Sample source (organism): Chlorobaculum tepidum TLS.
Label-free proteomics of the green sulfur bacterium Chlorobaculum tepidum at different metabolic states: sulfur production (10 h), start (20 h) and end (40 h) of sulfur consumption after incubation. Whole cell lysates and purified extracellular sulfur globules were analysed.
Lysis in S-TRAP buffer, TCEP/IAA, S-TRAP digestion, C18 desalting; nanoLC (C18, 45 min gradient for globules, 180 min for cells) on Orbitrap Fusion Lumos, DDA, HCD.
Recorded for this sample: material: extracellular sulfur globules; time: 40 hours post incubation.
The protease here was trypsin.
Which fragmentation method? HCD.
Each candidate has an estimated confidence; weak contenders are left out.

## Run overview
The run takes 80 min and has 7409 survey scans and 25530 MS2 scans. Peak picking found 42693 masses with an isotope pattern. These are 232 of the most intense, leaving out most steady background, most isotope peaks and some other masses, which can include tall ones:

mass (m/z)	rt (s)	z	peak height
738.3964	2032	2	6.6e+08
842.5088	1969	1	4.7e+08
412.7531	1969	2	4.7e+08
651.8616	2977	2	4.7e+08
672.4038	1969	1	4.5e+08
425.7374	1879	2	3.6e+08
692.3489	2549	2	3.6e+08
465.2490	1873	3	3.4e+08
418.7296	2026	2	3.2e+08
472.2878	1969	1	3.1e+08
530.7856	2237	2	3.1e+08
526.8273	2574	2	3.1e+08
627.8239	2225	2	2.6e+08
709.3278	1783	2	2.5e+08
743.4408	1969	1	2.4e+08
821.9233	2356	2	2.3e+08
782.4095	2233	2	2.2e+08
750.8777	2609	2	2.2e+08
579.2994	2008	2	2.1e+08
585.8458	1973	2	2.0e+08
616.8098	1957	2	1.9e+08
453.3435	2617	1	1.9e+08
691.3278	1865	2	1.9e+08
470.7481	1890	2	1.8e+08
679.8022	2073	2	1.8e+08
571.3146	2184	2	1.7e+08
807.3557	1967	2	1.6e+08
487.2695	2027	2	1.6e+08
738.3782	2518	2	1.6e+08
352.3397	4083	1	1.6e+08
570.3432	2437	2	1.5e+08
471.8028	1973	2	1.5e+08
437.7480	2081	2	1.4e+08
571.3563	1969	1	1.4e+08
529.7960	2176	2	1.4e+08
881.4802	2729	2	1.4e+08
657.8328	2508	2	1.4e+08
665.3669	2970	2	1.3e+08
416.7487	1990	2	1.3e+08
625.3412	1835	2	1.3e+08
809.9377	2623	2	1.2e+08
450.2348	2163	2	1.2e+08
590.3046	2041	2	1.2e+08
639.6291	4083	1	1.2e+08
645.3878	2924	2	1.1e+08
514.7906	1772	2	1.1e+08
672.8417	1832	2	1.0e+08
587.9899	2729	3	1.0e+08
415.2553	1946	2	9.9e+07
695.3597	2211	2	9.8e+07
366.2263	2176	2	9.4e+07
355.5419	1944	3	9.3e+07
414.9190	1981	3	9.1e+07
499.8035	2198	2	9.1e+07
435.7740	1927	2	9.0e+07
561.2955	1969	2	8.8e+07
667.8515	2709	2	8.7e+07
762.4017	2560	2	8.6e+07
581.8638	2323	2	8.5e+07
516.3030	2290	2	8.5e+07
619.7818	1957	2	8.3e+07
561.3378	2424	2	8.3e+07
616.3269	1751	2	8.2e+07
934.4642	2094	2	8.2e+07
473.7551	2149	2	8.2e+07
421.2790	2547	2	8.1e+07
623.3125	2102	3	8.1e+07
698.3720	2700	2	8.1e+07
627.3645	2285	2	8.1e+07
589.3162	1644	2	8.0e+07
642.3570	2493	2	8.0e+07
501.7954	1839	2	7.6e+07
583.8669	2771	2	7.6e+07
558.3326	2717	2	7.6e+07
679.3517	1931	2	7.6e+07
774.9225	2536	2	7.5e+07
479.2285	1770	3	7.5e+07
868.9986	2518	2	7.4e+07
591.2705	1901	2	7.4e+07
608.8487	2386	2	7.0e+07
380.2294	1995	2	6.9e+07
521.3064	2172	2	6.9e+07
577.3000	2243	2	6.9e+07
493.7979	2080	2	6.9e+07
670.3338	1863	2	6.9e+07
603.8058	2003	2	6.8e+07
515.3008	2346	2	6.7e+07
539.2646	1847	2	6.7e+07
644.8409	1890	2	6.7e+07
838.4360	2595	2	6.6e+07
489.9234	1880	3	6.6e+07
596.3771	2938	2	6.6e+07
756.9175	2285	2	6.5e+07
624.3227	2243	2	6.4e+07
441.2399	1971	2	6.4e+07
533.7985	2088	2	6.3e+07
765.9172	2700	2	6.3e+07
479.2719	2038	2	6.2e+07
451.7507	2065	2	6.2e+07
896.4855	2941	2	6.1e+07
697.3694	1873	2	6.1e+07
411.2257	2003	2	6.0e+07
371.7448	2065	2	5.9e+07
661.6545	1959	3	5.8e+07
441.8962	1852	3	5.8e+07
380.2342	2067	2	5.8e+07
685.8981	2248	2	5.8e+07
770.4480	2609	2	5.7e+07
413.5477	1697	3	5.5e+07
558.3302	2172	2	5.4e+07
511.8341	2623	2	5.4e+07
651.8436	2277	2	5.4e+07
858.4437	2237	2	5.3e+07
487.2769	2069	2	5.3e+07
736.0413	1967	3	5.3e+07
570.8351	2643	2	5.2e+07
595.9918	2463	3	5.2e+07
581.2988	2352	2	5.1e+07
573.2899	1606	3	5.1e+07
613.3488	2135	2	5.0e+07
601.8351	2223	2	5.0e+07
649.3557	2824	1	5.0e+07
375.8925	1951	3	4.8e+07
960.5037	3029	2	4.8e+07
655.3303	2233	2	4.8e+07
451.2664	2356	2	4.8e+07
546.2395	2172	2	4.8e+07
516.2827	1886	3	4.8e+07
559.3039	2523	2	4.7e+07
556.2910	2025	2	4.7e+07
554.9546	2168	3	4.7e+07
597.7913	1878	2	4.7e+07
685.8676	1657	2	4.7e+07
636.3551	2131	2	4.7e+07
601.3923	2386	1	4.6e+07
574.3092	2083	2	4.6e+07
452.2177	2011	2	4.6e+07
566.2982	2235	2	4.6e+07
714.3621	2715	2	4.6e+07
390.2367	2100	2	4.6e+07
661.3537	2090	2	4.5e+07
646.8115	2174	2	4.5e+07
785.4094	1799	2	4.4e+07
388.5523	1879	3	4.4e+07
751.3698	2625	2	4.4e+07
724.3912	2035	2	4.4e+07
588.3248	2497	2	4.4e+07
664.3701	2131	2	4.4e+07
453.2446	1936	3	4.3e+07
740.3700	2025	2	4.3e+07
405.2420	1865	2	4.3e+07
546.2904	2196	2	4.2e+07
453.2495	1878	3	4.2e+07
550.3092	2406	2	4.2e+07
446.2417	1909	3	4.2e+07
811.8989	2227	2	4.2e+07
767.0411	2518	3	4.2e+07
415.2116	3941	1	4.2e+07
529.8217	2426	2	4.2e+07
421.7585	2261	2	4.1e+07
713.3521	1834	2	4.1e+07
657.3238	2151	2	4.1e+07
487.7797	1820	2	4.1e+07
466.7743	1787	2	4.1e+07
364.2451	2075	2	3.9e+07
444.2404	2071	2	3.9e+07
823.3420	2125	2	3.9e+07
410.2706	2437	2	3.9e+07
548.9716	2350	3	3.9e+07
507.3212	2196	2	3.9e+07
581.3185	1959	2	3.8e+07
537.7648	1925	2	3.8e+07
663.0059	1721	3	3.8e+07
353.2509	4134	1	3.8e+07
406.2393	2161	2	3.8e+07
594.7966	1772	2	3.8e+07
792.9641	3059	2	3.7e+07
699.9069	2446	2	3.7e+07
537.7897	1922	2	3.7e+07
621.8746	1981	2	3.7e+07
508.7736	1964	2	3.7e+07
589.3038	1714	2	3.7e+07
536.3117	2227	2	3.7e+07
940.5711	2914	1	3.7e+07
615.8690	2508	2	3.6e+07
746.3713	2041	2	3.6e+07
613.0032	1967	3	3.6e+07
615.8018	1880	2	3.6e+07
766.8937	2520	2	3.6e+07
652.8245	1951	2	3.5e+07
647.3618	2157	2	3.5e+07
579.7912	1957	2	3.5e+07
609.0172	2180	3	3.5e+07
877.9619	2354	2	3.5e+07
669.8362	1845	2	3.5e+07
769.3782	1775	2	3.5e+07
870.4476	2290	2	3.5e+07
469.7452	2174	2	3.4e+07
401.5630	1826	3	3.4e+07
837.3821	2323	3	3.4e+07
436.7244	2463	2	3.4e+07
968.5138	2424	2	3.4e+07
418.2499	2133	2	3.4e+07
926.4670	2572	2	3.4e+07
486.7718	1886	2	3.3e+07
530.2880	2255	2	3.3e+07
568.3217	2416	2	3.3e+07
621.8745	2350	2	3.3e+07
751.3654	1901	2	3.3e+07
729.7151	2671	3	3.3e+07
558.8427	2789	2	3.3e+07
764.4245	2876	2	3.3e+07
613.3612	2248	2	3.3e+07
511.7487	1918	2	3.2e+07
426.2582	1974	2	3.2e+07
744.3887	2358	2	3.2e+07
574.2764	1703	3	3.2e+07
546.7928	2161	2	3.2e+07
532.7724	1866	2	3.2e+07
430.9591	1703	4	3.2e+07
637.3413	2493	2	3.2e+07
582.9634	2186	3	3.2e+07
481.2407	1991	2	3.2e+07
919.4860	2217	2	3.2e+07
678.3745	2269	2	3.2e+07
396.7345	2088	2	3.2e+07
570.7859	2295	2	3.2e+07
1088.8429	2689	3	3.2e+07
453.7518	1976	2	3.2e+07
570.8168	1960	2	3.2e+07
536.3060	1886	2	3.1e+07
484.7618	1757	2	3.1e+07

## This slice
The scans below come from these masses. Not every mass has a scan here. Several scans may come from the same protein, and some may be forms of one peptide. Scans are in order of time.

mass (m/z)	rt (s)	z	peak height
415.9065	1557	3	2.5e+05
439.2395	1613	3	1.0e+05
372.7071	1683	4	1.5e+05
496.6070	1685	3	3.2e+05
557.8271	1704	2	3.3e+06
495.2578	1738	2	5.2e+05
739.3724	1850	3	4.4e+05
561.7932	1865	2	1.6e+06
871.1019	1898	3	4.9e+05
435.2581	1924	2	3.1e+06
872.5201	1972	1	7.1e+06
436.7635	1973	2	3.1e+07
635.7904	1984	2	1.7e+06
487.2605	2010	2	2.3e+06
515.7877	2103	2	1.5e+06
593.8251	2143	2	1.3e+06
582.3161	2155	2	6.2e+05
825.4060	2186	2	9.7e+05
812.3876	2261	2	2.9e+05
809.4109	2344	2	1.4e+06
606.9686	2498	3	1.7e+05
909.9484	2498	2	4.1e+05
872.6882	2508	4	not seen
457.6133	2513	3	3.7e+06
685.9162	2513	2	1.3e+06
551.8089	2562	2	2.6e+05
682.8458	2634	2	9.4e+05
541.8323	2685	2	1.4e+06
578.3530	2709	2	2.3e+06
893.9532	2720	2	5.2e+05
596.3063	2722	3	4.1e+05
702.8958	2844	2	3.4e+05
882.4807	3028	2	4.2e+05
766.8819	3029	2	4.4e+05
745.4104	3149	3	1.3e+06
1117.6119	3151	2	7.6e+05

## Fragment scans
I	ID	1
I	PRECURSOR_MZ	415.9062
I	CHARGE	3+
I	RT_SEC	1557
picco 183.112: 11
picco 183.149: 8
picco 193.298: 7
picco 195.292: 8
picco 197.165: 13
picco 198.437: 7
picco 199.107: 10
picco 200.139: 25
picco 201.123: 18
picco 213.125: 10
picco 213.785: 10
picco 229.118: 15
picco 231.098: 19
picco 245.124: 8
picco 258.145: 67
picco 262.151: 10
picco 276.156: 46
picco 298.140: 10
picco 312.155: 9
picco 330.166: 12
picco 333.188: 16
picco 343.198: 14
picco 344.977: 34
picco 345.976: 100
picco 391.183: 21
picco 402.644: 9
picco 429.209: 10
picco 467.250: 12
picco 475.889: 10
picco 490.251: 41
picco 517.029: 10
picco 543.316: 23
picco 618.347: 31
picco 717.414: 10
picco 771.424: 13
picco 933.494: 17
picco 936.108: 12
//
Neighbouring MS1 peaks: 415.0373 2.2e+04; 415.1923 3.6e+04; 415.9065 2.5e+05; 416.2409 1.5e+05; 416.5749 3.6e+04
Top hit: AKIDTVKVDEK (confident)
From: Peptidyl-prolyl cis-trans isomerase SurA (surA, Q8KAA2)
Interpreted peaks:
183.112  b2-NH3
200.139  b2
258.145  y2-H2O
276.156  y2
312.155  internal-IDT-H2O
330.166  internal-IDT
343.198  internal-KVD
391.183  y3
467.250  y8²⁺
490.251  y4
618.347  y5
717.414  y6
933.494  y8

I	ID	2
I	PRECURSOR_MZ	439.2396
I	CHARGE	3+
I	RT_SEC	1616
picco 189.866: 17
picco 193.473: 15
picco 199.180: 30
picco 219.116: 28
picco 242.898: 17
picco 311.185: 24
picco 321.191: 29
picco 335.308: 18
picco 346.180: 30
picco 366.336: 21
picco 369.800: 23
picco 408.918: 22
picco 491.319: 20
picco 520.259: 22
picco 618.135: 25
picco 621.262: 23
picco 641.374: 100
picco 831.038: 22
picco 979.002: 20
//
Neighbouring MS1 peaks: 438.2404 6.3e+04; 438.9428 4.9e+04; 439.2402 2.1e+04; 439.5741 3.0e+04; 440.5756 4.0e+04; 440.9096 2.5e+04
Top hit: M[Oxidation]VVETVPGRPSK (tentative)
From: DUF4199 domain-containing protein (CT1849, Q8KBD9), if the peptide is right
Interpreted peaks:
219.116  a2
311.185  internal-PGR
321.191  y6²⁺
346.180  b3
641.374  y6

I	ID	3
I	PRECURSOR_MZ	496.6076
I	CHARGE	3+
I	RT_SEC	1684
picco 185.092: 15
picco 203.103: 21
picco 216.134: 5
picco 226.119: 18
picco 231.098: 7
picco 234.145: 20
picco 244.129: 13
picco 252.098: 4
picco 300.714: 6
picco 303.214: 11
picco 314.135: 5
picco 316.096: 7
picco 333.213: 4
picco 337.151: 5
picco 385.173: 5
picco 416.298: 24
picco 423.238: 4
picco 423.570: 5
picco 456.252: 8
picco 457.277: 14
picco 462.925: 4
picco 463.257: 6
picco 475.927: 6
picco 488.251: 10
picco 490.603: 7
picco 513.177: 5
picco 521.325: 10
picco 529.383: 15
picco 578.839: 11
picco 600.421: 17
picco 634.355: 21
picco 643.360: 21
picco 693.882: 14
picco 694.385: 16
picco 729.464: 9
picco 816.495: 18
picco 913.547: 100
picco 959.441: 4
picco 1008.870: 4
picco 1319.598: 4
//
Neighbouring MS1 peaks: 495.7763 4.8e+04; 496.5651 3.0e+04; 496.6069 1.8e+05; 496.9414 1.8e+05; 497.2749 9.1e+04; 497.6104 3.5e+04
Top hit: TTEDKPSEAILKR (confident)
From: Leucine--tRNA ligase (leuS, Q8KBY2)
Interpreted peaks:
185.092  b2-H2O
203.103  b2
216.134  internal-DK-CO
231.098  internal-TE
244.129  internal-DK
300.714  y5²⁺
303.214  y2
314.135  b3-H2O
385.173  internal-PSEA
416.298  y3
457.277  y8²⁺
462.925  y12³⁺
463.257  y12³⁺ 13C
490.603  prec-H2O³⁺
521.325  y9²⁺
529.383  y4
578.839  y10²⁺
600.421  y5
634.355  y11-H2O²⁺
643.360  y11²⁺
693.882  y12²⁺
694.385  y12²⁺ 13C
729.464  y6
816.495  y7
913.547  y8
959.441  b9

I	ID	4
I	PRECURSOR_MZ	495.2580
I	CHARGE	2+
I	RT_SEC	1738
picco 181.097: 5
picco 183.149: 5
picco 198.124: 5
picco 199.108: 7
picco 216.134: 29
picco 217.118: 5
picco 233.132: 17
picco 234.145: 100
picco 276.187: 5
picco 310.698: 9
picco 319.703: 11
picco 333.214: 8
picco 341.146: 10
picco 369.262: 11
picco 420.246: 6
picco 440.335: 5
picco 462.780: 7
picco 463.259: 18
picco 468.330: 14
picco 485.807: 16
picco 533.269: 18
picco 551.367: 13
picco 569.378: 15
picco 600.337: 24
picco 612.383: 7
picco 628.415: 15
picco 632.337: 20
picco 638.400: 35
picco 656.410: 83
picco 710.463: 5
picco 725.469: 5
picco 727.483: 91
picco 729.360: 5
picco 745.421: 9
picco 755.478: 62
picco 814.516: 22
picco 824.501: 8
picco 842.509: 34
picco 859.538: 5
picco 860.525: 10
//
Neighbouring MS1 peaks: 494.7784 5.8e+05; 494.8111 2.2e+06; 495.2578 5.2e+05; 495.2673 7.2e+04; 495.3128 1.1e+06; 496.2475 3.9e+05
Top hit: M[Oxidation]PLVSEAAR (fairly confident)
From: Peptidyl-prolyl cis-trans isomerase SurA (surA, Q8KAA2)
Interpreted peaks:
181.097  b2-CH4SO
463.259  prec-CH4SO²⁺
533.269  y5
632.337  y6
745.421  y7
Looks chimeric with: RIVVTSVSK, 2+, precursor 494.81. Ions: y2 234.145, y3 333.214, b3 369.262, y4 420.246, b4 468.330, b5 569.378, b6 656.410, b7 755.478, b8 842.509

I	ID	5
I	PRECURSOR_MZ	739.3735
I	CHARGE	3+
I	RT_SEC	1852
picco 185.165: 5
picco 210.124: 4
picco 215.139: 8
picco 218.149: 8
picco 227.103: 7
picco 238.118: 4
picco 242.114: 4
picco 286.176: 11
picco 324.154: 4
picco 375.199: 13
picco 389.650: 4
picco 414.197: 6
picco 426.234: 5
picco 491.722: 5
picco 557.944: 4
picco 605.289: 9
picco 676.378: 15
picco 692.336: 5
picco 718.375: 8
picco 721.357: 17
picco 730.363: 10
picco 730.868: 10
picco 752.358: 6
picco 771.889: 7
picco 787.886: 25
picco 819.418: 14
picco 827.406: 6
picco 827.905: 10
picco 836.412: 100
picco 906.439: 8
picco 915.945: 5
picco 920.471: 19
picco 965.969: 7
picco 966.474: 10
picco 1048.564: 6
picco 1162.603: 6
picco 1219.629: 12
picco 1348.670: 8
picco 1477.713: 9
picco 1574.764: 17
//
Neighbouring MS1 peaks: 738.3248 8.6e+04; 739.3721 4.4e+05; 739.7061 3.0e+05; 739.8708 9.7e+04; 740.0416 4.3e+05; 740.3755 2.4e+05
Top hit: TALTGTPPEEGNKTTLTEARE (confident)
From: DUF559 domain-containing protein (CT1879, Q8KBB0)
Interpreted peaks:
215.139  internal-LT
227.103  internal-PE
286.176  b3
324.154  internal-PPE
375.199  y3
426.234  b5-H2O
605.289  y5
718.375  y6
787.886  y14²⁺
819.418  y7
827.406  y15-H2O²⁺
827.905  y15-NH3²⁺
836.412  y15²⁺
906.439  y17-H2O²⁺
920.471  y8
965.969  y18²⁺
966.474  y18²⁺ 13C
1048.564  y9
1162.603  y10
1219.629  y11
1348.670  y12
1477.713  y13
1574.764  y14

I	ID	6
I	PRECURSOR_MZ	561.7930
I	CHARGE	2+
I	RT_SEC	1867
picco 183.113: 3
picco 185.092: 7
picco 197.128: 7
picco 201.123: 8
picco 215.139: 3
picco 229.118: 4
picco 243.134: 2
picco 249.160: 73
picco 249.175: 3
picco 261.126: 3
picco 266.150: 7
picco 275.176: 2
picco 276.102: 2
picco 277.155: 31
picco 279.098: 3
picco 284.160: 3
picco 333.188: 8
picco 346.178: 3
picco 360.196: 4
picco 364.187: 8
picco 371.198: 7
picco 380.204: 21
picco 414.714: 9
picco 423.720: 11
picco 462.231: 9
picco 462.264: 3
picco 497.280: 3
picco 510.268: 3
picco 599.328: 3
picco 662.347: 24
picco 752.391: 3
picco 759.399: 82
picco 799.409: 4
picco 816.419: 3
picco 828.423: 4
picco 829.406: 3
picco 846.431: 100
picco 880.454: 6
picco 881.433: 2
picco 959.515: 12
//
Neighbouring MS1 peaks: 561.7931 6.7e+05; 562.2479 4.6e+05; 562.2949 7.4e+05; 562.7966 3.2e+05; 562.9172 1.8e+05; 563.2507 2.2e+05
Top hit: YLSPVTESAR (confident)
From: Tyrosine recombinase XerC (xerC, Q8KBZ5)
Interpreted peaks:
183.113  internal-LS-H2O
185.092  internal-SP
197.128  internal-PV
201.123  internal-LS
249.160  a2
266.150  internal-SPV-H2O
277.155  b2
284.160  internal-SPV
333.188  y3
346.178  b3-H2O
364.187  b3
371.198  y7-H2O²⁺
380.204  y7²⁺
414.714  y8-H2O²⁺
423.720  y8²⁺
462.231  y4
662.347  y6
759.399  y7
828.423  y8-H2O
829.406  y8-NH3
846.431  y8
959.515  y9

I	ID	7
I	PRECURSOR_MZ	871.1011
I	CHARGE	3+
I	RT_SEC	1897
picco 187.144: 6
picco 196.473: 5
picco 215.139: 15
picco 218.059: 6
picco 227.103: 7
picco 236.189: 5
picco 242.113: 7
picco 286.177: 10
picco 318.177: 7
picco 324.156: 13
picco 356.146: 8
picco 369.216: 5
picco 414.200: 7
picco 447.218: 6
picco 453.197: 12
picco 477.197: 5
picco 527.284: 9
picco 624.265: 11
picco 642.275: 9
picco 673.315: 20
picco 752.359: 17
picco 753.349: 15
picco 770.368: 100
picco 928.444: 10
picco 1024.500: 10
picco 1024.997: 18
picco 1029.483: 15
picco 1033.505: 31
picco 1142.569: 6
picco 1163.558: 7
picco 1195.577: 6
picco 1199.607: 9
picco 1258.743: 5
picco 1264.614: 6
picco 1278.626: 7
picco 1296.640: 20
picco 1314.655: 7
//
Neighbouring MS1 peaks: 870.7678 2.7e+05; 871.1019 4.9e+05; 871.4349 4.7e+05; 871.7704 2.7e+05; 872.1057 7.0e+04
Top hit: TALTGTPPEEGNKTALTGTPPEEGNK as its M+1 isotope (fairly confident)
From: DUF559 domain-containing protein (CT1879, Q8KBB0)
Interpreted peaks:
187.144  internal-LT-CO
215.139  internal-LT
227.103  internal-PE
286.177  b3
318.177  y3
324.156  internal-PPE
356.146  internal-PEE
369.216  b4-H2O
447.218  y4
453.197  internal-PPEE
527.284  b6-H2O
624.265  internal-PPEEGN
673.315  y6
752.359  y7-H2O
770.368  y7
928.444  y9
1024.500  y20-H2O²⁺
1024.997  y20-NH3²⁺
1029.483  y10
1033.505  y20²⁺
1142.569  y11
1278.626  b13-H2O
1296.640  b13
1314.655  y13

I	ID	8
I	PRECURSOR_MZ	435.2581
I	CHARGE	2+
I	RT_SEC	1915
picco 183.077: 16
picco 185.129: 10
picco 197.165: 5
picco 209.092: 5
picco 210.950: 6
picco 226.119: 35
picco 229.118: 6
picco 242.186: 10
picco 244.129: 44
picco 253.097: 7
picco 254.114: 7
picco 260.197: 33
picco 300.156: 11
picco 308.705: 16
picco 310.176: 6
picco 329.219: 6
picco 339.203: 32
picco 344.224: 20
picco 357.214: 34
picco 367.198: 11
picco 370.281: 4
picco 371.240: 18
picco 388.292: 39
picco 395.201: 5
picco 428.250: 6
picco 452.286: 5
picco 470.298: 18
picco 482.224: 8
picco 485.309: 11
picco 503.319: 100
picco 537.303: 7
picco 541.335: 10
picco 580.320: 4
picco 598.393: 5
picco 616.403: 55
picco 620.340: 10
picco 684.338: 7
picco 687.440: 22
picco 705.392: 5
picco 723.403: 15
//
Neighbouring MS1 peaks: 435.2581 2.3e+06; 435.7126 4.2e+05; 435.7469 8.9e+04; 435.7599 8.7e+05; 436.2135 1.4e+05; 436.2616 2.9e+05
Top hit: [Gln->pyro-Glu]-QAALDKIK (confident)
From: Peptidyl-prolyl cis-trans isomerase SurA (surA, Q8KAA2)
Interpreted peaks:
183.077  b2
185.129  internal-AL
226.119  a3
229.118  internal-LD
242.186  y2-H2O
244.129  internal-DK
254.114  b3
260.197  y2
300.156  internal-ALD
308.705  y5²⁺
339.203  a4
344.224  y6²⁺
357.214  internal-LDK
367.198  b4
370.281  y3-H2O
388.292  y3
428.250  internal-ALDK
470.298  internal-LDKI
482.224  b5
485.309  y4-H2O
503.319  y4
598.393  y5-H2O
616.403  y5
687.440  y6
705.392  b7-H2O
723.403  b7

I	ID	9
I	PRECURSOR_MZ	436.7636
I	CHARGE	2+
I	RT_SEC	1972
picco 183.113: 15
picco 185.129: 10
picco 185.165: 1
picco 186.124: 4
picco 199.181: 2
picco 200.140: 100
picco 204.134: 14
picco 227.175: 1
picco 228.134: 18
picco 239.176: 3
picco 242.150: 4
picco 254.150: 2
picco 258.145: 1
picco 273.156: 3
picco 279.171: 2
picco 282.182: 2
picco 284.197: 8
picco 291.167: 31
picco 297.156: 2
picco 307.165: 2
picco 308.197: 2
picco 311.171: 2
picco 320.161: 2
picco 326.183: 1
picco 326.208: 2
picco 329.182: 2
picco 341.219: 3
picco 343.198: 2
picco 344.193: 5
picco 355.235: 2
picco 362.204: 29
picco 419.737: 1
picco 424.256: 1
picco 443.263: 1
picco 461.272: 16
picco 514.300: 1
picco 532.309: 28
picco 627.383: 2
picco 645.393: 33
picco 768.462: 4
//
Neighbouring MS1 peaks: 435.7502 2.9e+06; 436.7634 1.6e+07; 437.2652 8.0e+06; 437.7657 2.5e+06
Top hit: NIIAVASGK (confident)
From: Iron-sulfur cluster carrier protein (CT1785, Q8KBK2)
Interpreted peaks:
185.129  internal-IA
186.124  y2-H2O
199.181  internal-II-CO
200.140  a2
204.134  y2
227.175  internal-II
228.134  b2
242.150  internal-AVA
258.145  y6-NH3²⁺
273.156  y3-H2O
284.197  internal-IAV
291.167  y3
329.182  internal-AVAS
341.219  b3
344.193  y4-H2O
355.235  internal-IAVA
362.204  y4
443.263  y5-H2O
461.272  y5
514.300  y6-H2O
532.309  y6
627.383  y7-H2O
645.393  y7

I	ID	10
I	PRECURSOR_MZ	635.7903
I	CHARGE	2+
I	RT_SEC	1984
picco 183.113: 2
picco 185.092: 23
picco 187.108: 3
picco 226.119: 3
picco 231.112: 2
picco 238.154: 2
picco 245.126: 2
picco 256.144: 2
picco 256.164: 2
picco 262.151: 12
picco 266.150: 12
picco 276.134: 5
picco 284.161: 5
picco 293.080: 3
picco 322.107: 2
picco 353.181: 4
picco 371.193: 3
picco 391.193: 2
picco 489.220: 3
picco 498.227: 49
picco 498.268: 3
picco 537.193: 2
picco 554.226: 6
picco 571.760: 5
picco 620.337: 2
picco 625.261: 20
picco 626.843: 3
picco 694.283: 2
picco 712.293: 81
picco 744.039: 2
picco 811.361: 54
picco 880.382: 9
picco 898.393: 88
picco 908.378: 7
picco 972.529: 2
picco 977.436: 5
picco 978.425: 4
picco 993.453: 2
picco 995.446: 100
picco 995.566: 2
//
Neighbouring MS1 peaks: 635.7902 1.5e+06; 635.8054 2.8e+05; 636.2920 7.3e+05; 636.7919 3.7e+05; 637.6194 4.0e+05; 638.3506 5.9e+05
Top hit: AGFPSVSAM[Dioxidation]ESR (fairly confident)
From: Peptidyl-prolyl cis-trans isomerase SurA (surA, Q8KAA2)
Interpreted peaks:
185.092  internal-PS
187.108  internal-SV
245.126  y2-NH3
262.151  y2
266.150  internal-PSV-H2O
276.134  b3
284.161  internal-PSV
293.080  internal-M[Dioxidation]E
322.107  internal-SAM[Dioxidation]
371.193  internal-PSVS
391.193  y3
489.220  y9-H2O²⁺
498.227  y9²⁺
537.193  y4-NH3
554.226  y4
571.760  y10²⁺
625.261  y5
694.283  y6-H2O
712.293  y6
811.361  y7
880.382  b9
898.393  y8
977.436  y9-H2O
978.425  y9-NH3
995.446  y9

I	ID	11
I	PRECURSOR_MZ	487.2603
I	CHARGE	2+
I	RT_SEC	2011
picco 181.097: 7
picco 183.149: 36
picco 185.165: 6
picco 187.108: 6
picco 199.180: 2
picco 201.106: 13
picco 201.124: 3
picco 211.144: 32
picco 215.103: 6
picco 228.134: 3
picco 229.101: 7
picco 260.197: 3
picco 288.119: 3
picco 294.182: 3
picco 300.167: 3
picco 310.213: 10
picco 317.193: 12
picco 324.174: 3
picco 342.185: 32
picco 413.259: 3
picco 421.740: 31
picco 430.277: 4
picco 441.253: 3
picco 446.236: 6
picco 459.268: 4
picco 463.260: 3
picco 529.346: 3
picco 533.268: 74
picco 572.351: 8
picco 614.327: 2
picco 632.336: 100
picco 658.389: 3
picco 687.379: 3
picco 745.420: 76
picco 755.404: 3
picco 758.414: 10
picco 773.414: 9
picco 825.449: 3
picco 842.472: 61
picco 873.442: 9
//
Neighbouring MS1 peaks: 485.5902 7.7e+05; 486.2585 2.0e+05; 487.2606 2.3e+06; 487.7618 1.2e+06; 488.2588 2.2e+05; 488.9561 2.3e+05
Against scan 4, the neutral mass is about 16.00 Da lighter. Recurring here: that scan's y5, y6 and y7.
Top hit: MPLVSEAAR (confident)
From: Peptidyl-prolyl cis-trans isomerase SurA (surA, Q8KAA2)
Interpreted peaks:
183.149  internal-PL-CO
187.108  internal-VS
201.106  a2
211.144  internal-PL
229.101  b2
288.119  internal-SEA
300.167  y3-NH3
310.213  internal-PLV
317.193  y3
324.174  b3-H2O
342.185  b3
413.259  a4
421.740  y8²⁺
441.253  b4
446.236  y4
533.268  y5
614.327  y6-H2O
632.336  y6
745.420  y7
825.449  y8-NH3
842.472  y8
Looks chimeric with: SLDEVGVVR, 2+, precursor 487.27. Ions: b2 201.124, y4 430.277, y5 529.346, y6 658.389, y7 773.414

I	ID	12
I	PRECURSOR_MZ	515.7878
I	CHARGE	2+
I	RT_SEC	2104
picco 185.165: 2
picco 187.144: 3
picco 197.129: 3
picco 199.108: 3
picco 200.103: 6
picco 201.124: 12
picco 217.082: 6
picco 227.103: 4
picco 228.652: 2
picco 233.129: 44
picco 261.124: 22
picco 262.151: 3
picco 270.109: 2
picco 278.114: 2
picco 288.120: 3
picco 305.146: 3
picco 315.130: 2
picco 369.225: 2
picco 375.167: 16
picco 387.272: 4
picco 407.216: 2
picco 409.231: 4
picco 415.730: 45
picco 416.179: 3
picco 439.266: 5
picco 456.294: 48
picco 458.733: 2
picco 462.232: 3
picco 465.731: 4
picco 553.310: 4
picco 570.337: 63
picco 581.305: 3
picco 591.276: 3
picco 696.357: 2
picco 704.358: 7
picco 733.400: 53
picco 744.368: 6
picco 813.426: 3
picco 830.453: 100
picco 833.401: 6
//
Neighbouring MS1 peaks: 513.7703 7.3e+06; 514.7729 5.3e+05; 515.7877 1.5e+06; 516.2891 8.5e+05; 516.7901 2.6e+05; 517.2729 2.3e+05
Top hit: SLPYNPALR (confident)
From: DUF559 domain-containing protein (CT1879, Q8KBB0)
Interpreted peaks:
201.124  b2
228.652  y4²⁺
233.129  internal-PY-CO
261.124  internal-PY
278.114  internal-YN
375.167  internal-PYN
407.216  y7-NH3²⁺
415.730  y7²⁺
439.266  y4-NH3
456.294  y4
553.310  y5-NH3
570.337  y5
733.400  y6
813.426  y7-NH3
830.453  y7

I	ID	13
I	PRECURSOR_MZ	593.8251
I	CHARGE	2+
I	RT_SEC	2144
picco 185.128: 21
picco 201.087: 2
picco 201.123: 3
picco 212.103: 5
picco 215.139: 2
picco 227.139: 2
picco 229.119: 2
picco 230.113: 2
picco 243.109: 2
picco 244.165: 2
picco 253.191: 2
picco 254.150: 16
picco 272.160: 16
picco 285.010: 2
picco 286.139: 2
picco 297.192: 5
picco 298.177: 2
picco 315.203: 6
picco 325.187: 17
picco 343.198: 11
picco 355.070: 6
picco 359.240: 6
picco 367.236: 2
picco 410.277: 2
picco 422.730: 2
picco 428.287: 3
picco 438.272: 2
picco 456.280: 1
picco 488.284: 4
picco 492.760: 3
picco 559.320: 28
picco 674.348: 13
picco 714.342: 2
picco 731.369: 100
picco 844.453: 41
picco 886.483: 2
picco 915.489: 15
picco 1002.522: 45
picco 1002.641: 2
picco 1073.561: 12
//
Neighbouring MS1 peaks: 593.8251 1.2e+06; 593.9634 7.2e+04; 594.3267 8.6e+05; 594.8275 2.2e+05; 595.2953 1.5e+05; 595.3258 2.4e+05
Top hit: LASAIGDAEALR (confident)
From: Glycosyltransferase (CT1415, Q8KCK0)
Interpreted peaks:
185.128  b2
201.087  internal-AE
212.103  internal-ASA-H2O
230.113  internal-ASA
244.165  a3
254.150  b3-H2O
272.160  b3
286.139  internal-IGD
315.203  a4
325.187  b4-H2O
343.198  b4
359.240  y3
422.730  y8²⁺
428.287  a5
438.272  b5-H2O
456.280  b5
488.284  y4
492.760  y10-H2O²⁺
559.320  y5
674.348  y6
714.342  y7-NH3
731.369  y7
844.453  y8
915.489  y9
1002.522  y10
1073.561  y11

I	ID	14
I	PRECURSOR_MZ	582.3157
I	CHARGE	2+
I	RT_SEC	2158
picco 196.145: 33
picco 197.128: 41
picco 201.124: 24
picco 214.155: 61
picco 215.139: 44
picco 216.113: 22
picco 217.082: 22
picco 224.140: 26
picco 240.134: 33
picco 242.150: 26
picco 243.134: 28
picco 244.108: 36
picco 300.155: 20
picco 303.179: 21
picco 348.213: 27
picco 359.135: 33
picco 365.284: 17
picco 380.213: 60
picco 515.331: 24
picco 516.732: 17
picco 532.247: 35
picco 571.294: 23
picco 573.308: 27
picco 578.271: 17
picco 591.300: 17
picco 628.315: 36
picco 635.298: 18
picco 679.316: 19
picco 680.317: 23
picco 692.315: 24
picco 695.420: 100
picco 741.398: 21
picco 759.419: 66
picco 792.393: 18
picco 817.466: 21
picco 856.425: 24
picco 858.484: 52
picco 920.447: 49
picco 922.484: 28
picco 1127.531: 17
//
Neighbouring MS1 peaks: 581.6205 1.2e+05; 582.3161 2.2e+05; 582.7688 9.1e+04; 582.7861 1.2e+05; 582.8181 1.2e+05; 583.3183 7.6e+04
Top hit: QIYPM[Oxidation]LVQR (confident)
From: Tyrosine recombinase XerC (xerC, Q8KBZ5)
Interpreted peaks:
214.155  a2
224.140  b2-H2O
242.150  b2
303.179  y2
348.213  y6-CH4SO²⁺
380.213  y6²⁺
515.331  y4
573.308  prec-H2O²⁺
695.420  y6-CH4SO
759.419  y6
858.484  y7-CH4SO
922.484  y7

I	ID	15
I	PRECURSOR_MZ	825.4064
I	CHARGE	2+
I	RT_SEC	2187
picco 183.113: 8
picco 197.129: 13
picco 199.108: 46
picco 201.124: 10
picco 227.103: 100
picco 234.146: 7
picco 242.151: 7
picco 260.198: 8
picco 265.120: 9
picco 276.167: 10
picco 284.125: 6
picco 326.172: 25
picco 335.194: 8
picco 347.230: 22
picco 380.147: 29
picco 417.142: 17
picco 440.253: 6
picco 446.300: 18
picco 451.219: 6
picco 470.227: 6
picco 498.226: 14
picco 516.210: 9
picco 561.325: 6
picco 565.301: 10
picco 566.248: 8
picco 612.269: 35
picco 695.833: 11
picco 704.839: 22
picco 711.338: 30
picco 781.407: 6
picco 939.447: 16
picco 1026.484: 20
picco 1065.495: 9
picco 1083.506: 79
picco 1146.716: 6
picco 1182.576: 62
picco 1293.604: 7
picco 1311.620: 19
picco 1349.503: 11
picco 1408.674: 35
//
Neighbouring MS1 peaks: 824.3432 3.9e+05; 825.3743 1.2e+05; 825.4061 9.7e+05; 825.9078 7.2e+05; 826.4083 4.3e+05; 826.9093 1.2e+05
Top hit: AAVPEVGSIDVNM[Dioxidation]TSK (fairly confident)
From: Iron-sulfur cluster carrier protein (CT1785, Q8KBK2)
Interpreted peaks:
183.113  internal-SI-H2O
197.129  internal-VP
199.108  internal-PE-CO
201.124  internal-SI
227.103  internal-PE
234.146  y2
242.151  b3
326.172  internal-VPE
335.194  y3
470.227  y8²⁺
498.226  y4
612.269  y5
695.833  y13-H2O²⁺
704.839  y13²⁺
711.338  y6
939.447  y8
1026.484  y9
1065.495  y10-H2O
1083.506  y10
1182.576  y11
1293.604  y12-H2O
1311.620  y12
1408.674  y13

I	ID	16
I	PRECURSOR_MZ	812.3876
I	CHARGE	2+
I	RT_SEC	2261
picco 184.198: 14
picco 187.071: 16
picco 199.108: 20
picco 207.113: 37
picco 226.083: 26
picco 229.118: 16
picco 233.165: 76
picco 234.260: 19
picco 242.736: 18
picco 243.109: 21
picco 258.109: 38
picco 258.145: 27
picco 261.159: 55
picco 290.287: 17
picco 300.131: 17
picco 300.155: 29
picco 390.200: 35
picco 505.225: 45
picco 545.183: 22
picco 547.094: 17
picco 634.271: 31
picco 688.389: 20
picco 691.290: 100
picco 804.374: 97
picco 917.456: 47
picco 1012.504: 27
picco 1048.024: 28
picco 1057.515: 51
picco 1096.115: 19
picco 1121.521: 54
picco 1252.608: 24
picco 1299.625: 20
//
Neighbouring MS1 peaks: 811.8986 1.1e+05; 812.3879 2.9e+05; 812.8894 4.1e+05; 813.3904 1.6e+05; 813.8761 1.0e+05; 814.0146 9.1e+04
Top hit: LFNQGM[Oxidation]ILGEDNEK (confident)
From: Leucine--tRNA ligase (leuS, Q8KBY2)
Interpreted peaks:
187.071  internal-GE
233.165  a2
243.109  internal-NQ
258.145  y2-H2O
261.159  b2
300.131  internal-NQG
300.155  internal-LGE
390.200  y3
505.225  y4
634.271  y5
691.290  y6
804.374  y7
917.456  y8
1057.515  y10-CH4SO
1121.521  y10
1299.625  y12-CH4SO

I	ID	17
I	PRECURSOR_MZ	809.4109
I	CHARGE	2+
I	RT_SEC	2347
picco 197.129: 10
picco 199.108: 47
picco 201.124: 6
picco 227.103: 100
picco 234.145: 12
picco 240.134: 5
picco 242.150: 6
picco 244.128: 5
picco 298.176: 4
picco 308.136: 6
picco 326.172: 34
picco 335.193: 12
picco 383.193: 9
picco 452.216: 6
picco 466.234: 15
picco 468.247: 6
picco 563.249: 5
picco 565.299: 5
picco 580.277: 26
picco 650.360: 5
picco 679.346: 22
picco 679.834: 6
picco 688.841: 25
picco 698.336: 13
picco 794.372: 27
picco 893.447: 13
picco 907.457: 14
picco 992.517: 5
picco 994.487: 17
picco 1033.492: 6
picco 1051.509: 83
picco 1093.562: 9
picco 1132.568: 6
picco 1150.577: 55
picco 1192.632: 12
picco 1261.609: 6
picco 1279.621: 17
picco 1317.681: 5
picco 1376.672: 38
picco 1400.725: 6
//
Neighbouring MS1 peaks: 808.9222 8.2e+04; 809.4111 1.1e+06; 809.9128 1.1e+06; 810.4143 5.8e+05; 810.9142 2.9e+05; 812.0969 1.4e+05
Against scan 15, the neutral mass is about 31.99 Da lighter. Shared peaks include scan 15's b3, y2 and y3. Moved by the same mass: that scan's y4 to 466.234, y5 to 580.277, y6 to 679.346, y8 to 907.457, y9 to 994.487.
Top hit: AAVPEVGSIDVNMTSK (confident)
From: Iron-sulfur cluster carrier protein (CT1785, Q8KBK2)
Interpreted peaks:
197.129  internal-VP
199.108  internal-PE-CO
201.124  internal-SI
227.103  internal-PE
234.145  y2
242.150  b3
244.128  internal-VGS
326.172  internal-VPE
335.193  y3
383.193  internal-PEVG
466.234  y4
468.247  b5
563.249  y5-NH3
580.277  y5
679.346  y6
679.834  y13-H2O²⁺
688.841  y13²⁺
794.372  y7
907.457  y8
994.487  y9
1033.492  y10-H2O
1051.509  y10
1132.568  y11-H2O
1150.577  y11
1261.609  y12-H2O
1279.621  y12
1376.672  y13

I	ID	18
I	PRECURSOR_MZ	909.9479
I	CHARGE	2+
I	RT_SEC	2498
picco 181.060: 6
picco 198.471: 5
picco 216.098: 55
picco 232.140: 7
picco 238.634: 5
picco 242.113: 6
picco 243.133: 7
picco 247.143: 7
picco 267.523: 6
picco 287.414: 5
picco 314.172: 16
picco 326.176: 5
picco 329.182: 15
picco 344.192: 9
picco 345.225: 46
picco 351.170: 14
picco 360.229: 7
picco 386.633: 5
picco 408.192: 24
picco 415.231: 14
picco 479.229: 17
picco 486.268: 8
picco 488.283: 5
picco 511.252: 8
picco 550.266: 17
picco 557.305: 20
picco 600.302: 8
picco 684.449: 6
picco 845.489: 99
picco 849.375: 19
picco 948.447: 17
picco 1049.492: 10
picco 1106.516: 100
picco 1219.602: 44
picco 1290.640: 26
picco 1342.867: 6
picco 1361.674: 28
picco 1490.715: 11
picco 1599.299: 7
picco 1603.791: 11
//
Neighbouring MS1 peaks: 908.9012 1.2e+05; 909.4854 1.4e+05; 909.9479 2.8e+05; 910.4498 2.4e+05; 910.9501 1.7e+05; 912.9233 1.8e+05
Top hit: SQIEAALGTVM[Dioxidation]EPDLGR (fairly confident)
From: Iron-sulfur cluster carrier protein (CT1785, Q8KBK2)
Interpreted peaks:
216.098  b2
232.140  y2
243.133  internal-IE
314.172  internal-IEA
329.182  b3
345.225  y3
511.252  b5-H2O
557.305  y5
600.302  b6
849.375  y7
948.447  y8
1049.492  y9
1106.516  y10
1219.602  y11
1290.640  y12
1361.674  y13
1490.715  y14
1603.791  y15

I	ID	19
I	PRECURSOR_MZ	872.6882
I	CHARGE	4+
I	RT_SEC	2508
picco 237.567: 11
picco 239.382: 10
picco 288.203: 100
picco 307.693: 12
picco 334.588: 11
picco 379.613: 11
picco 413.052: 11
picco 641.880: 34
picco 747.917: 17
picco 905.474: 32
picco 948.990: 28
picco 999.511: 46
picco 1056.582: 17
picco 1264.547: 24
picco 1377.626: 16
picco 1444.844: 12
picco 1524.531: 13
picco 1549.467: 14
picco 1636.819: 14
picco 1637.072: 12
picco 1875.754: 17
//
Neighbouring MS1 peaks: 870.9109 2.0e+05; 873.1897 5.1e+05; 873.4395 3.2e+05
Top hit: KYSDDPASATNGGLITSGSGNPDLEVATLRPDLR (tentative)
From: Peptidyl-prolyl cis-trans isomerase SurA (surA, Q8KAA2), if the peptide is right
Interpreted peaks:
288.203  y2
641.880  y11²⁺
747.917  y13²⁺
905.474  y17²⁺
948.990  y18²⁺
999.511  y19²⁺
1264.547  b13
1377.626  b14

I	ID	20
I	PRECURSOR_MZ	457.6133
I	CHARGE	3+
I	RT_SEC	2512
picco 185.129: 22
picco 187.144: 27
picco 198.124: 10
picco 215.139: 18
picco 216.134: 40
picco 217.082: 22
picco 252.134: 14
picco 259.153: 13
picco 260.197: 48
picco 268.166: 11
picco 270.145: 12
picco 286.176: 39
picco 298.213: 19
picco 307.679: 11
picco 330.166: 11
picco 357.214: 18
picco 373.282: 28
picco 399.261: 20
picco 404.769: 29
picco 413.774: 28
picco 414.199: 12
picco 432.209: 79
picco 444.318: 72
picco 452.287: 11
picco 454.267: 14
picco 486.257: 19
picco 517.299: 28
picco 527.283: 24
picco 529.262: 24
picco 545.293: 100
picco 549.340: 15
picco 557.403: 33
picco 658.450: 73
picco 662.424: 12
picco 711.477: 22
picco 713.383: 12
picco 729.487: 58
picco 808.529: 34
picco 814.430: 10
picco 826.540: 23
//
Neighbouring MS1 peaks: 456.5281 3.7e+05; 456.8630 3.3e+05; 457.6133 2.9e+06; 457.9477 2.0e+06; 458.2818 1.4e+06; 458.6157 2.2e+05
Top hit: SKTDIPATIALLK (confident)
From: Peptidyl-prolyl cis-trans isomerase SurA (surA, Q8KAA2)
Interpreted peaks:
185.129  internal-IA
187.144  y3²⁺
198.124  b2-H2O
215.139  internal-TI
216.134  b2
217.082  internal-TD
252.134  internal-PAT-H2O
260.197  y2
268.166  internal-ATI-H2O
270.145  internal-PAT
286.176  internal-ATI
298.213  internal-IAL
330.166  internal-TDI
357.214  internal-ATIA
373.282  y3
399.261  internal-TIAL
404.769  y8-H2O²⁺
413.774  y8²⁺
414.199  b4-H2O
432.209  b4
444.318  y4
454.267  internal-PATIA
517.299  a5
527.283  b5-H2O
545.293  b5
557.403  y5
658.450  y6
711.477  y7-H2O
713.383  b7
729.487  y7
808.529  y8-H2O
814.430  b8
826.540  y8

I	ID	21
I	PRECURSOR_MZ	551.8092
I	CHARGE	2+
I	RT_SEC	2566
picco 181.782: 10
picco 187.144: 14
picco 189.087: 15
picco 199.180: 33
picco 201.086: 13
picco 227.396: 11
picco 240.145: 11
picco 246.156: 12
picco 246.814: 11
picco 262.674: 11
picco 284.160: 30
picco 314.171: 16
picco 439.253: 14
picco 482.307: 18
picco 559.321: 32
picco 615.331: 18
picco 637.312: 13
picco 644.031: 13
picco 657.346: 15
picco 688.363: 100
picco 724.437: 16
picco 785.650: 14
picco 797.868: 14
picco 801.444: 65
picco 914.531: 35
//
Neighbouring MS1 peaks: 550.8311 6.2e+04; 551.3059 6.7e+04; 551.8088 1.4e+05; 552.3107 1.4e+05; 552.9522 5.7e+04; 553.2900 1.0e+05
Top hit: STLIEALEAR (confident)
From: NadR/Ttd14 AAA domain-containing protein (CT0928, Q8KDW6)
Interpreted peaks:
189.087  b2
201.086  internal-EA
246.156  y2
284.160  b3-H2O
314.171  internal-IEA
559.321  y5
615.331  b6
688.363  y6
801.444  y7
914.531  y8

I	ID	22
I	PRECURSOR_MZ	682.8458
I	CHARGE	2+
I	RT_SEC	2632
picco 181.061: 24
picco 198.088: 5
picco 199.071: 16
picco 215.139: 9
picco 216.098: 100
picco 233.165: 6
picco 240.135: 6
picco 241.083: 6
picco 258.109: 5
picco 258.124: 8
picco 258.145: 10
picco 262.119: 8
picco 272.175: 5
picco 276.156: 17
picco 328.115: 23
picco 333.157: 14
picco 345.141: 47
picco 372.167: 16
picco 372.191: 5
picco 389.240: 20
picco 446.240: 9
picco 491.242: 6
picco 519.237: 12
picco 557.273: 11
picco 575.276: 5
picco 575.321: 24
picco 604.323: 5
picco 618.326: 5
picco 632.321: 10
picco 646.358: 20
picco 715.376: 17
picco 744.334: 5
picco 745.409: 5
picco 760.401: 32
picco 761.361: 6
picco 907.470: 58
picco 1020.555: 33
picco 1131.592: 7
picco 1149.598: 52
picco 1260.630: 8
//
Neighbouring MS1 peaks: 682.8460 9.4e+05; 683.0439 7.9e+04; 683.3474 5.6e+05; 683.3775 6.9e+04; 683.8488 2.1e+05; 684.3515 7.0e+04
Top hit: SQELFNAWIEK (confident)
From: Peptidyl-prolyl cis-trans isomerase SurA (surA, Q8KAA2)
Interpreted peaks:
198.088  b2-H2O
199.071  b2-NH3
216.098  b2
258.109  internal-QE
258.124  internal-AW
258.145  y2-H2O
262.119  internal-FN
276.156  y2
328.115  b3-NH3
333.157  internal-FNA
345.141  b3
372.167  internal-NAW
372.191  y6-NH3²⁺
389.240  y3
446.240  internal-LFNA
519.237  internal-FNAW
575.321  y4
646.358  y5
760.401  y6
907.470  y7
1020.555  y8
1131.592  y9-H2O
1149.598  y9
1260.630  y10-NH3

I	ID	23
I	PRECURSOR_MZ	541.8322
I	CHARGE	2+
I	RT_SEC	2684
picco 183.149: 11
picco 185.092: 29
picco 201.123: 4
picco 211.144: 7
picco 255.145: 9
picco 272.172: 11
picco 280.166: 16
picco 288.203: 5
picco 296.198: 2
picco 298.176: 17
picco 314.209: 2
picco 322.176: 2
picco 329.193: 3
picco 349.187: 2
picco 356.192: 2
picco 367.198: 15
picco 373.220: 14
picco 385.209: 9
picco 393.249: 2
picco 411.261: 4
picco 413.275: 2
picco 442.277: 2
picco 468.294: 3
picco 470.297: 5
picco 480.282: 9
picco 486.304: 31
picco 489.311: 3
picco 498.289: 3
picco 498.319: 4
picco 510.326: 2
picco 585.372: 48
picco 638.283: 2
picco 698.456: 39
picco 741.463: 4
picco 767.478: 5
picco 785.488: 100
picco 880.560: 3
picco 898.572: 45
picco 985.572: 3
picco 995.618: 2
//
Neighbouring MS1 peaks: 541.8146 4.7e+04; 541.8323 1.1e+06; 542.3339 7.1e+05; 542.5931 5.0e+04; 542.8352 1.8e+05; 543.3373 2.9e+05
Top hit: SPLSLVLTPR (confident)
From: Tyrosine recombinase XerC (xerC, Q8KBZ5)
Interpreted peaks:
183.149  internal-PL-CO
185.092  b2
201.123  internal-LS
211.144  internal-PL
255.145  y2-NH3
272.172  y2
280.166  b3-H2O
296.198  internal-LSL-H2O
298.176  b3
314.209  internal-LSL
356.192  y3-NH3
367.198  b4-H2O
373.220  y3
385.209  b4
393.249  y7²⁺
411.261  internal-PLSL
413.275  internal-LSLV
468.294  y4-H2O
470.297  a5
480.282  b5-H2O
486.304  y4
489.311  y9-H2O²⁺
498.289  b5
498.319  y9²⁺
510.326  internal-PLSLV
585.372  y5
698.456  y6
767.478  y7-H2O
785.488  y7
880.560  y8-H2O
898.572  y8
995.618  y9

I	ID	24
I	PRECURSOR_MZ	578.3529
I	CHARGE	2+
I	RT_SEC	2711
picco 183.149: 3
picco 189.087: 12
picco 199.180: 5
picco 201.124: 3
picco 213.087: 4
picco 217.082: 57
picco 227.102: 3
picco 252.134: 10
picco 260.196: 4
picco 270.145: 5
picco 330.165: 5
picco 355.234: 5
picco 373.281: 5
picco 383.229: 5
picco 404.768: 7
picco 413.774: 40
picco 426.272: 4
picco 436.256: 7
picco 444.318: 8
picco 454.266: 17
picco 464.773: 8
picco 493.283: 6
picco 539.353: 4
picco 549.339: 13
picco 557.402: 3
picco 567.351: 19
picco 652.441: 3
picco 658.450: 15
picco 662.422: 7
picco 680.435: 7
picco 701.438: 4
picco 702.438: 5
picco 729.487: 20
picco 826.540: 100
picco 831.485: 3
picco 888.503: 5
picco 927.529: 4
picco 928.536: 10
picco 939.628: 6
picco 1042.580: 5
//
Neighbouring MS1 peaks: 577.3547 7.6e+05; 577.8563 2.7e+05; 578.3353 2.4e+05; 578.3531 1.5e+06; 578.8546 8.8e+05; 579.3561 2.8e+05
Relative to scan 20, the neutral mass is about 215.13 Da lighter. The peaks in common include that scan's y2, y3, y4, y5, y6, y7, y8 and y8²⁺. Moved by the same mass: scan 20's b4 to 217.082 (b2 here), b5 to 330.165 (b3 here).
Top hit: TDIPATIALLK (confident)
From: Peptidyl-prolyl cis-trans isomerase SurA (surA, Q8KAA2)
Interpreted peaks:
189.087  a2
217.082  b2
252.134  internal-PAT-H2O
260.196  y2
270.145  internal-PAT
330.165  b3
373.281  y3
383.229  internal-IPAT
404.768  y8-H2O²⁺
413.774  y8²⁺
444.318  y4
454.266  internal-PATIA
557.402  y5
567.351  internal-PATIAL
658.450  y6
729.487  y7
826.540  y8
939.628  y9

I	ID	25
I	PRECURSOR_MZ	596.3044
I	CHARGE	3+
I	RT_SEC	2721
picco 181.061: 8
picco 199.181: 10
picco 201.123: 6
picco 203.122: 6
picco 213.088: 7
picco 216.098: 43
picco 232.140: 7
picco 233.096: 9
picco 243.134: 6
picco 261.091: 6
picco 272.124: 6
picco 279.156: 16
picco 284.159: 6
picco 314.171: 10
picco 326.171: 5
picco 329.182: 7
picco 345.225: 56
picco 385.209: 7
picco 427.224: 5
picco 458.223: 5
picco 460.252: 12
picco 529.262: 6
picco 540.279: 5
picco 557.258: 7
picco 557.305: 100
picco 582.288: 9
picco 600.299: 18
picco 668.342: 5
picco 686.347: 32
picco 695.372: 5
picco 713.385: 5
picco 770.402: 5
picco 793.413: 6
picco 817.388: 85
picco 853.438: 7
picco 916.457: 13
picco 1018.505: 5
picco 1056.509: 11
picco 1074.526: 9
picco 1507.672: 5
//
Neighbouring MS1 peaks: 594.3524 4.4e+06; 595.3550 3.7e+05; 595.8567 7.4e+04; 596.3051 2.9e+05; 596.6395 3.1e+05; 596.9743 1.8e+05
Relative to scan 18, this peptide measures about 31.99 Da lighter. Recurring here: that scan's b2, b3, b6, y2, y3 and y5. Moved by the same mass: that scan's y7 to 817.388, y8 to 916.457, y10 to 1074.526.
Top hit: SQIEAALGTVMEPDLGR (confident)
From: Iron-sulfur cluster carrier protein (CT1785, Q8KBK2)
Interpreted peaks:
201.123  internal-TV
213.088  internal-PD
216.098  b2
232.140  y2
233.096  internal-ME-CO
243.134  internal-IE
261.091  internal-ME
272.124  internal-EAA
279.156  y5²⁺
314.171  internal-IEA
326.171  internal-PDL
329.182  b3
345.225  y3
385.209  internal-IEAA
458.223  b4
460.252  y4
529.262  b5
540.279  y5-NH3
557.305  y5
582.288  b6-H2O
600.299  b6
668.342  y6-H2O
686.347  y6
695.372  b7-H2O
713.385  b7
770.402  b8
817.388  y7
853.438  b9-H2O
916.457  y8
1056.509  y10-H2O
1074.526  y10

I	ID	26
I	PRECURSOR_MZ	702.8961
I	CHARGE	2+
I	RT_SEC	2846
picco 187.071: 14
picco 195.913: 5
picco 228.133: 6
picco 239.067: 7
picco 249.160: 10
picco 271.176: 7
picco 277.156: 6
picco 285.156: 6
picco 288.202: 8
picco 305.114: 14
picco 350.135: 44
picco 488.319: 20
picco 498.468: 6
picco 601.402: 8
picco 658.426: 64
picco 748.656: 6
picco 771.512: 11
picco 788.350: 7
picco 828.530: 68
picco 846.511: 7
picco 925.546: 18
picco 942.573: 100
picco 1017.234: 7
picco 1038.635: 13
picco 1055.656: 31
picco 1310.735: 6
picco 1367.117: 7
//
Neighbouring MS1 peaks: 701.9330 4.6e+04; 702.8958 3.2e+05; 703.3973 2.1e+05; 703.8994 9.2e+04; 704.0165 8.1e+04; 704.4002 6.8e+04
Top hit: DAYLNGLGLTVIR (confident)
From: DUF559 domain-containing protein (CT1879, Q8KBB0)
Interpreted peaks:
187.071  b2
228.133  internal-LN
249.160  internal-YL-CO
271.176  y2-NH3
277.156  internal-YL
285.156  internal-LNG
288.202  y2
350.135  b3
488.319  y4
601.402  y5
658.426  y6
771.512  y7
828.530  y8
925.546  y9-NH3
942.573  y9
1038.635  y10-NH3
1055.656  y10

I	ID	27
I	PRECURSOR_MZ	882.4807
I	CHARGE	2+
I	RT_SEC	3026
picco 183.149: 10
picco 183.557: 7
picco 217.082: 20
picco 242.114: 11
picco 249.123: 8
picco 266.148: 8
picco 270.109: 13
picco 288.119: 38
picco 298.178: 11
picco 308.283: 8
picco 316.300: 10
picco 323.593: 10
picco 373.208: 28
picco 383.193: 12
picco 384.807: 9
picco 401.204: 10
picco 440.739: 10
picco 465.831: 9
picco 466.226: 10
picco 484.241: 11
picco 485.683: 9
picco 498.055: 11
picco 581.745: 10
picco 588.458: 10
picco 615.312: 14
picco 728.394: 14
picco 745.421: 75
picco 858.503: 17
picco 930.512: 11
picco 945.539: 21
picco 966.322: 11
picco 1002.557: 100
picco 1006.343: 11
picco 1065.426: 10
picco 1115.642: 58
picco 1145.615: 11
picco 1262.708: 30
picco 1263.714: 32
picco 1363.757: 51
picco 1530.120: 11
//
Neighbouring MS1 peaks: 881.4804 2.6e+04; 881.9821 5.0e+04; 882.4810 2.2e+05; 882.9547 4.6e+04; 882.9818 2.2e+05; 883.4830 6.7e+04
Top hit: TN[Deamidated]AITFLGSIPISSSVR (confident)
From: Iron-sulfur cluster carrier protein (CT1785, Q8KBK2)
Interpreted peaks:
217.082  b2
249.123  internal-TF
270.109  b3-H2O
288.119  b3
298.178  internal-SIP
373.208  a4
383.193  b4-H2O
401.204  b4
484.241  b5-H2O
728.394  y7-NH3
745.421  y7
858.503  y8
945.539  y9
1002.557  y10
1115.642  y11
1262.708  y12
1263.714  y12 13C
1363.757  y13

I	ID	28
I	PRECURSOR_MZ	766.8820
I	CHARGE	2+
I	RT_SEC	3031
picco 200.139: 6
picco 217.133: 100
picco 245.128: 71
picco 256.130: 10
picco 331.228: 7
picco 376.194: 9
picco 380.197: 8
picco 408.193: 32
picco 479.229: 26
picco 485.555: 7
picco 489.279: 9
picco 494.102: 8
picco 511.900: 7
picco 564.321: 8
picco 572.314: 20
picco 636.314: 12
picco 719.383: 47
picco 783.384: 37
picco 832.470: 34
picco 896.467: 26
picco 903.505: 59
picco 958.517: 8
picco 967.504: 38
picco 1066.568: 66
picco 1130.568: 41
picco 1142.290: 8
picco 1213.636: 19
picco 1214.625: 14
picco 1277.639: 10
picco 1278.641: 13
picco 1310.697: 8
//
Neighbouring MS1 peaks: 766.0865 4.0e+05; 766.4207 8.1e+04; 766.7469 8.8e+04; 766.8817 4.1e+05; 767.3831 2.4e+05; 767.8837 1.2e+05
Top hit: SAPFYALFM[Oxidation]LNSR (confident)
From: Peptidyl-prolyl cis-trans isomerase SurA (surA, Q8KAA2)
Interpreted peaks:
256.130  b3
376.194  y3
408.193  internal-PFY
479.229  internal-APFY
489.279  y4
572.314  y5-CH4SO
636.314  y5
719.383  y6-CH4SO
783.384  y6
832.470  y7-CH4SO
896.467  y7
903.505  y8-CH4SO
967.504  y8
1066.568  y9-CH4SO
1130.568  y9
1213.636  y10-CH4SO
1277.639  y10
1278.641  y10 13C
1310.697  y11-CH4SO

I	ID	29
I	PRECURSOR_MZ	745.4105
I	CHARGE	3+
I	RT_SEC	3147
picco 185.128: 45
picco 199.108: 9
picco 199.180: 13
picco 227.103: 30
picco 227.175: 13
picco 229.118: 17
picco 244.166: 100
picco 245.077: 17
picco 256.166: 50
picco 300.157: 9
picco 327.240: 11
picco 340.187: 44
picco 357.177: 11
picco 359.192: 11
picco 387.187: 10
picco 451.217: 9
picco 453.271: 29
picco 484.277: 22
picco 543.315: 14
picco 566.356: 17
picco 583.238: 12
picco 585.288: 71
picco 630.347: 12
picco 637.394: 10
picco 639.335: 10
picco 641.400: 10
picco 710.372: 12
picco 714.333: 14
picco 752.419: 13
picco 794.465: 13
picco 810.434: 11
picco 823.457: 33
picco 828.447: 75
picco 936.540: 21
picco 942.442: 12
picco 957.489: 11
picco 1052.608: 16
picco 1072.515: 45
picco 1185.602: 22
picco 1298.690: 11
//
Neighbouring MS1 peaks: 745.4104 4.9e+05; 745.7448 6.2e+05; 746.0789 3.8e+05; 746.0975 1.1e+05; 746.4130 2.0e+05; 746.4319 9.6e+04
Top hit: ALAVEPEILLLDEPTSALDPK (confident)
From: Phosphate import ATP-binding protein PstB (pstB, Q8KDZ5)
Interpreted peaks:
185.128  b2
199.108  internal-PT
199.180  internal-IL-CO
227.103  internal-EP
227.175  internal-IL
229.118  internal-VE
244.166  y2
245.077  internal-DE
256.166  b3
300.157  internal-AVE
340.187  internal-PEI
357.177  internal-PTSA
359.192  y3
387.187  internal-SALD
453.271  internal-PEIL
484.277  b5
543.315  y5
566.356  internal-PEILL
585.288  internal-PTSALD
630.347  y6
710.372  b7
810.434  y8-H2O
823.457  b8
828.447  y8
936.540  b9
957.489  y9
1072.515  y10
1185.602  y11
1298.690  y12

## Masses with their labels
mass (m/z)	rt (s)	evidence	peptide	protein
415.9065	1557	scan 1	AKIDTVKVDEK	surA
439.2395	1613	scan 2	M[Oxidation]VVETVPGRPSK (uncertain)	DUF4199 domain-containing protein (Q8KBD9), if the peptide is right
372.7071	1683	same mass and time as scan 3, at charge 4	TTEDKPSEAILKR	leuS
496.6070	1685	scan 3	TTEDKPSEAILKR	leuS
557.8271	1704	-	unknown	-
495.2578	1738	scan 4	M[Oxidation]PLVSEAAR	surA
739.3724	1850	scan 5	TALTGTPPEEGNKTTLTEARE	DUF559 domain-containing protein (Q8KBB0)
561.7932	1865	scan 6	YLSPVTESAR	xerC
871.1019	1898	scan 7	TALTGTPPEEGNKTALTGTPPEEGNK as its M+1 isotope	DUF559 domain-containing protein (Q8KBB0)
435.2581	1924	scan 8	[Gln->pyro-Glu]-QAALDKIK	surA
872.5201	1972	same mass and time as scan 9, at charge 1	NIIAVASGK	Iron-sulfur cluster carrier protein (Q8KBK2)
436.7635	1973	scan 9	NIIAVASGK	Iron-sulfur cluster carrier protein (Q8KBK2)
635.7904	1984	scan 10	AGFPSVSAM[Dioxidation]ESR	surA
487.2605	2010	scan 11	MPLVSEAAR	surA
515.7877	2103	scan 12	SLPYNPALR	DUF559 domain-containing protein (Q8KBB0)
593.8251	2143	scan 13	LASAIGDAEALR	Glycosyltransferase (Q8KCK0)
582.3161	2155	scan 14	QIYPM[Oxidation]LVQR	xerC
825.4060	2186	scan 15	AAVPEVGSIDVNM[Dioxidation]TSK	Iron-sulfur cluster carrier protein (Q8KBK2)
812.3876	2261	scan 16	LFNQGM[Oxidation]ILGEDNEK	leuS
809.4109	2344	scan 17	AAVPEVGSIDVNMTSK	Iron-sulfur cluster carrier protein (Q8KBK2)
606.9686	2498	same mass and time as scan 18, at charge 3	SQIEAALGTVM[Dioxidation]EPDLGR	Iron-sulfur cluster carrier protein (Q8KBK2)
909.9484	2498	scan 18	SQIEAALGTVM[Dioxidation]EPDLGR	Iron-sulfur cluster carrier protein (Q8KBK2)
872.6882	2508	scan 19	KYSDDPASATNGGLITSGSGNPDLEVATLRPDLR (uncertain)	surA, if the peptide is right
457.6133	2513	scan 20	SKTDIPATIALLK	surA
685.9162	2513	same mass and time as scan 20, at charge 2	SKTDIPATIALLK	surA
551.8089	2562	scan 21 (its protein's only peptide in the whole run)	STLIEALEAR	NadR/Ttd14 AAA domain-containing protein (Q8KDW6) (rests on one peptide)
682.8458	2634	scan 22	SQELFNAWIEK	surA
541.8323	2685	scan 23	SPLSLVLTPR	xerC
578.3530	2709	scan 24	TDIPATIALLK	surA
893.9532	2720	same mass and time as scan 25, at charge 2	SQIEAALGTVMEPDLGR	Iron-sulfur cluster carrier protein (Q8KBK2)
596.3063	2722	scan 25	SQIEAALGTVMEPDLGR	Iron-sulfur cluster carrier protein (Q8KBK2)
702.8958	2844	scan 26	DAYLNGLGLTVIR	DUF559 domain-containing protein (Q8KBB0)
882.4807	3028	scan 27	TN[Deamidated]AITFLGSIPISSSVR	Iron-sulfur cluster carrier protein (Q8KBK2)
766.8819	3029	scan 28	SAPFYALFM[Oxidation]LNSR	surA
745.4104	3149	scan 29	ALAVEPEILLLDEPTSALDPK	pstB
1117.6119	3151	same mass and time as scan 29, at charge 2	ALAVEPEILLLDEPTSALDPK	pstB

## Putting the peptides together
- Scans 1, 4, 8, 10, 11, 20, 22, 24 and 28: 8 peptides of Peptidyl-prolyl cis-trans isomerase SurA (surA, Q8KAA2). These scans cover residues 83-93, 108-119, 185-201, 292-304, 379-391 and 415-425 of its 438 residues. Scan 19 may belong here too.
- Scans 3 and 16: 2 peptides of Leucine--tRNA ligase (leuS, Q8KBY2). These scans cover residues 563-576 and 644-656 of its 807 residues.
- Scans 5, 7, 12 and 26: 4 peptides of DUF559 domain-containing protein (CT1879, Q8KBB0). These scans cover residues 9-17, 88-100, 134-159 and 173-193 of its 193 residues.
- Scans 6, 14 and 23: 3 peptides of Tyrosine recombinase XerC (xerC, Q8KBZ5). These scans cover residues 114-123, 256-264 and 269-278 of its 336 residues.
- Scans 9, 15, 17, 18, 25 and 27: 4 peptides of Iron-sulfur cluster carrier protein (CT1785, Q8KBK2). These scans cover residues 7-23, 69-84, 122-130 and 316-332 of its 375 residues.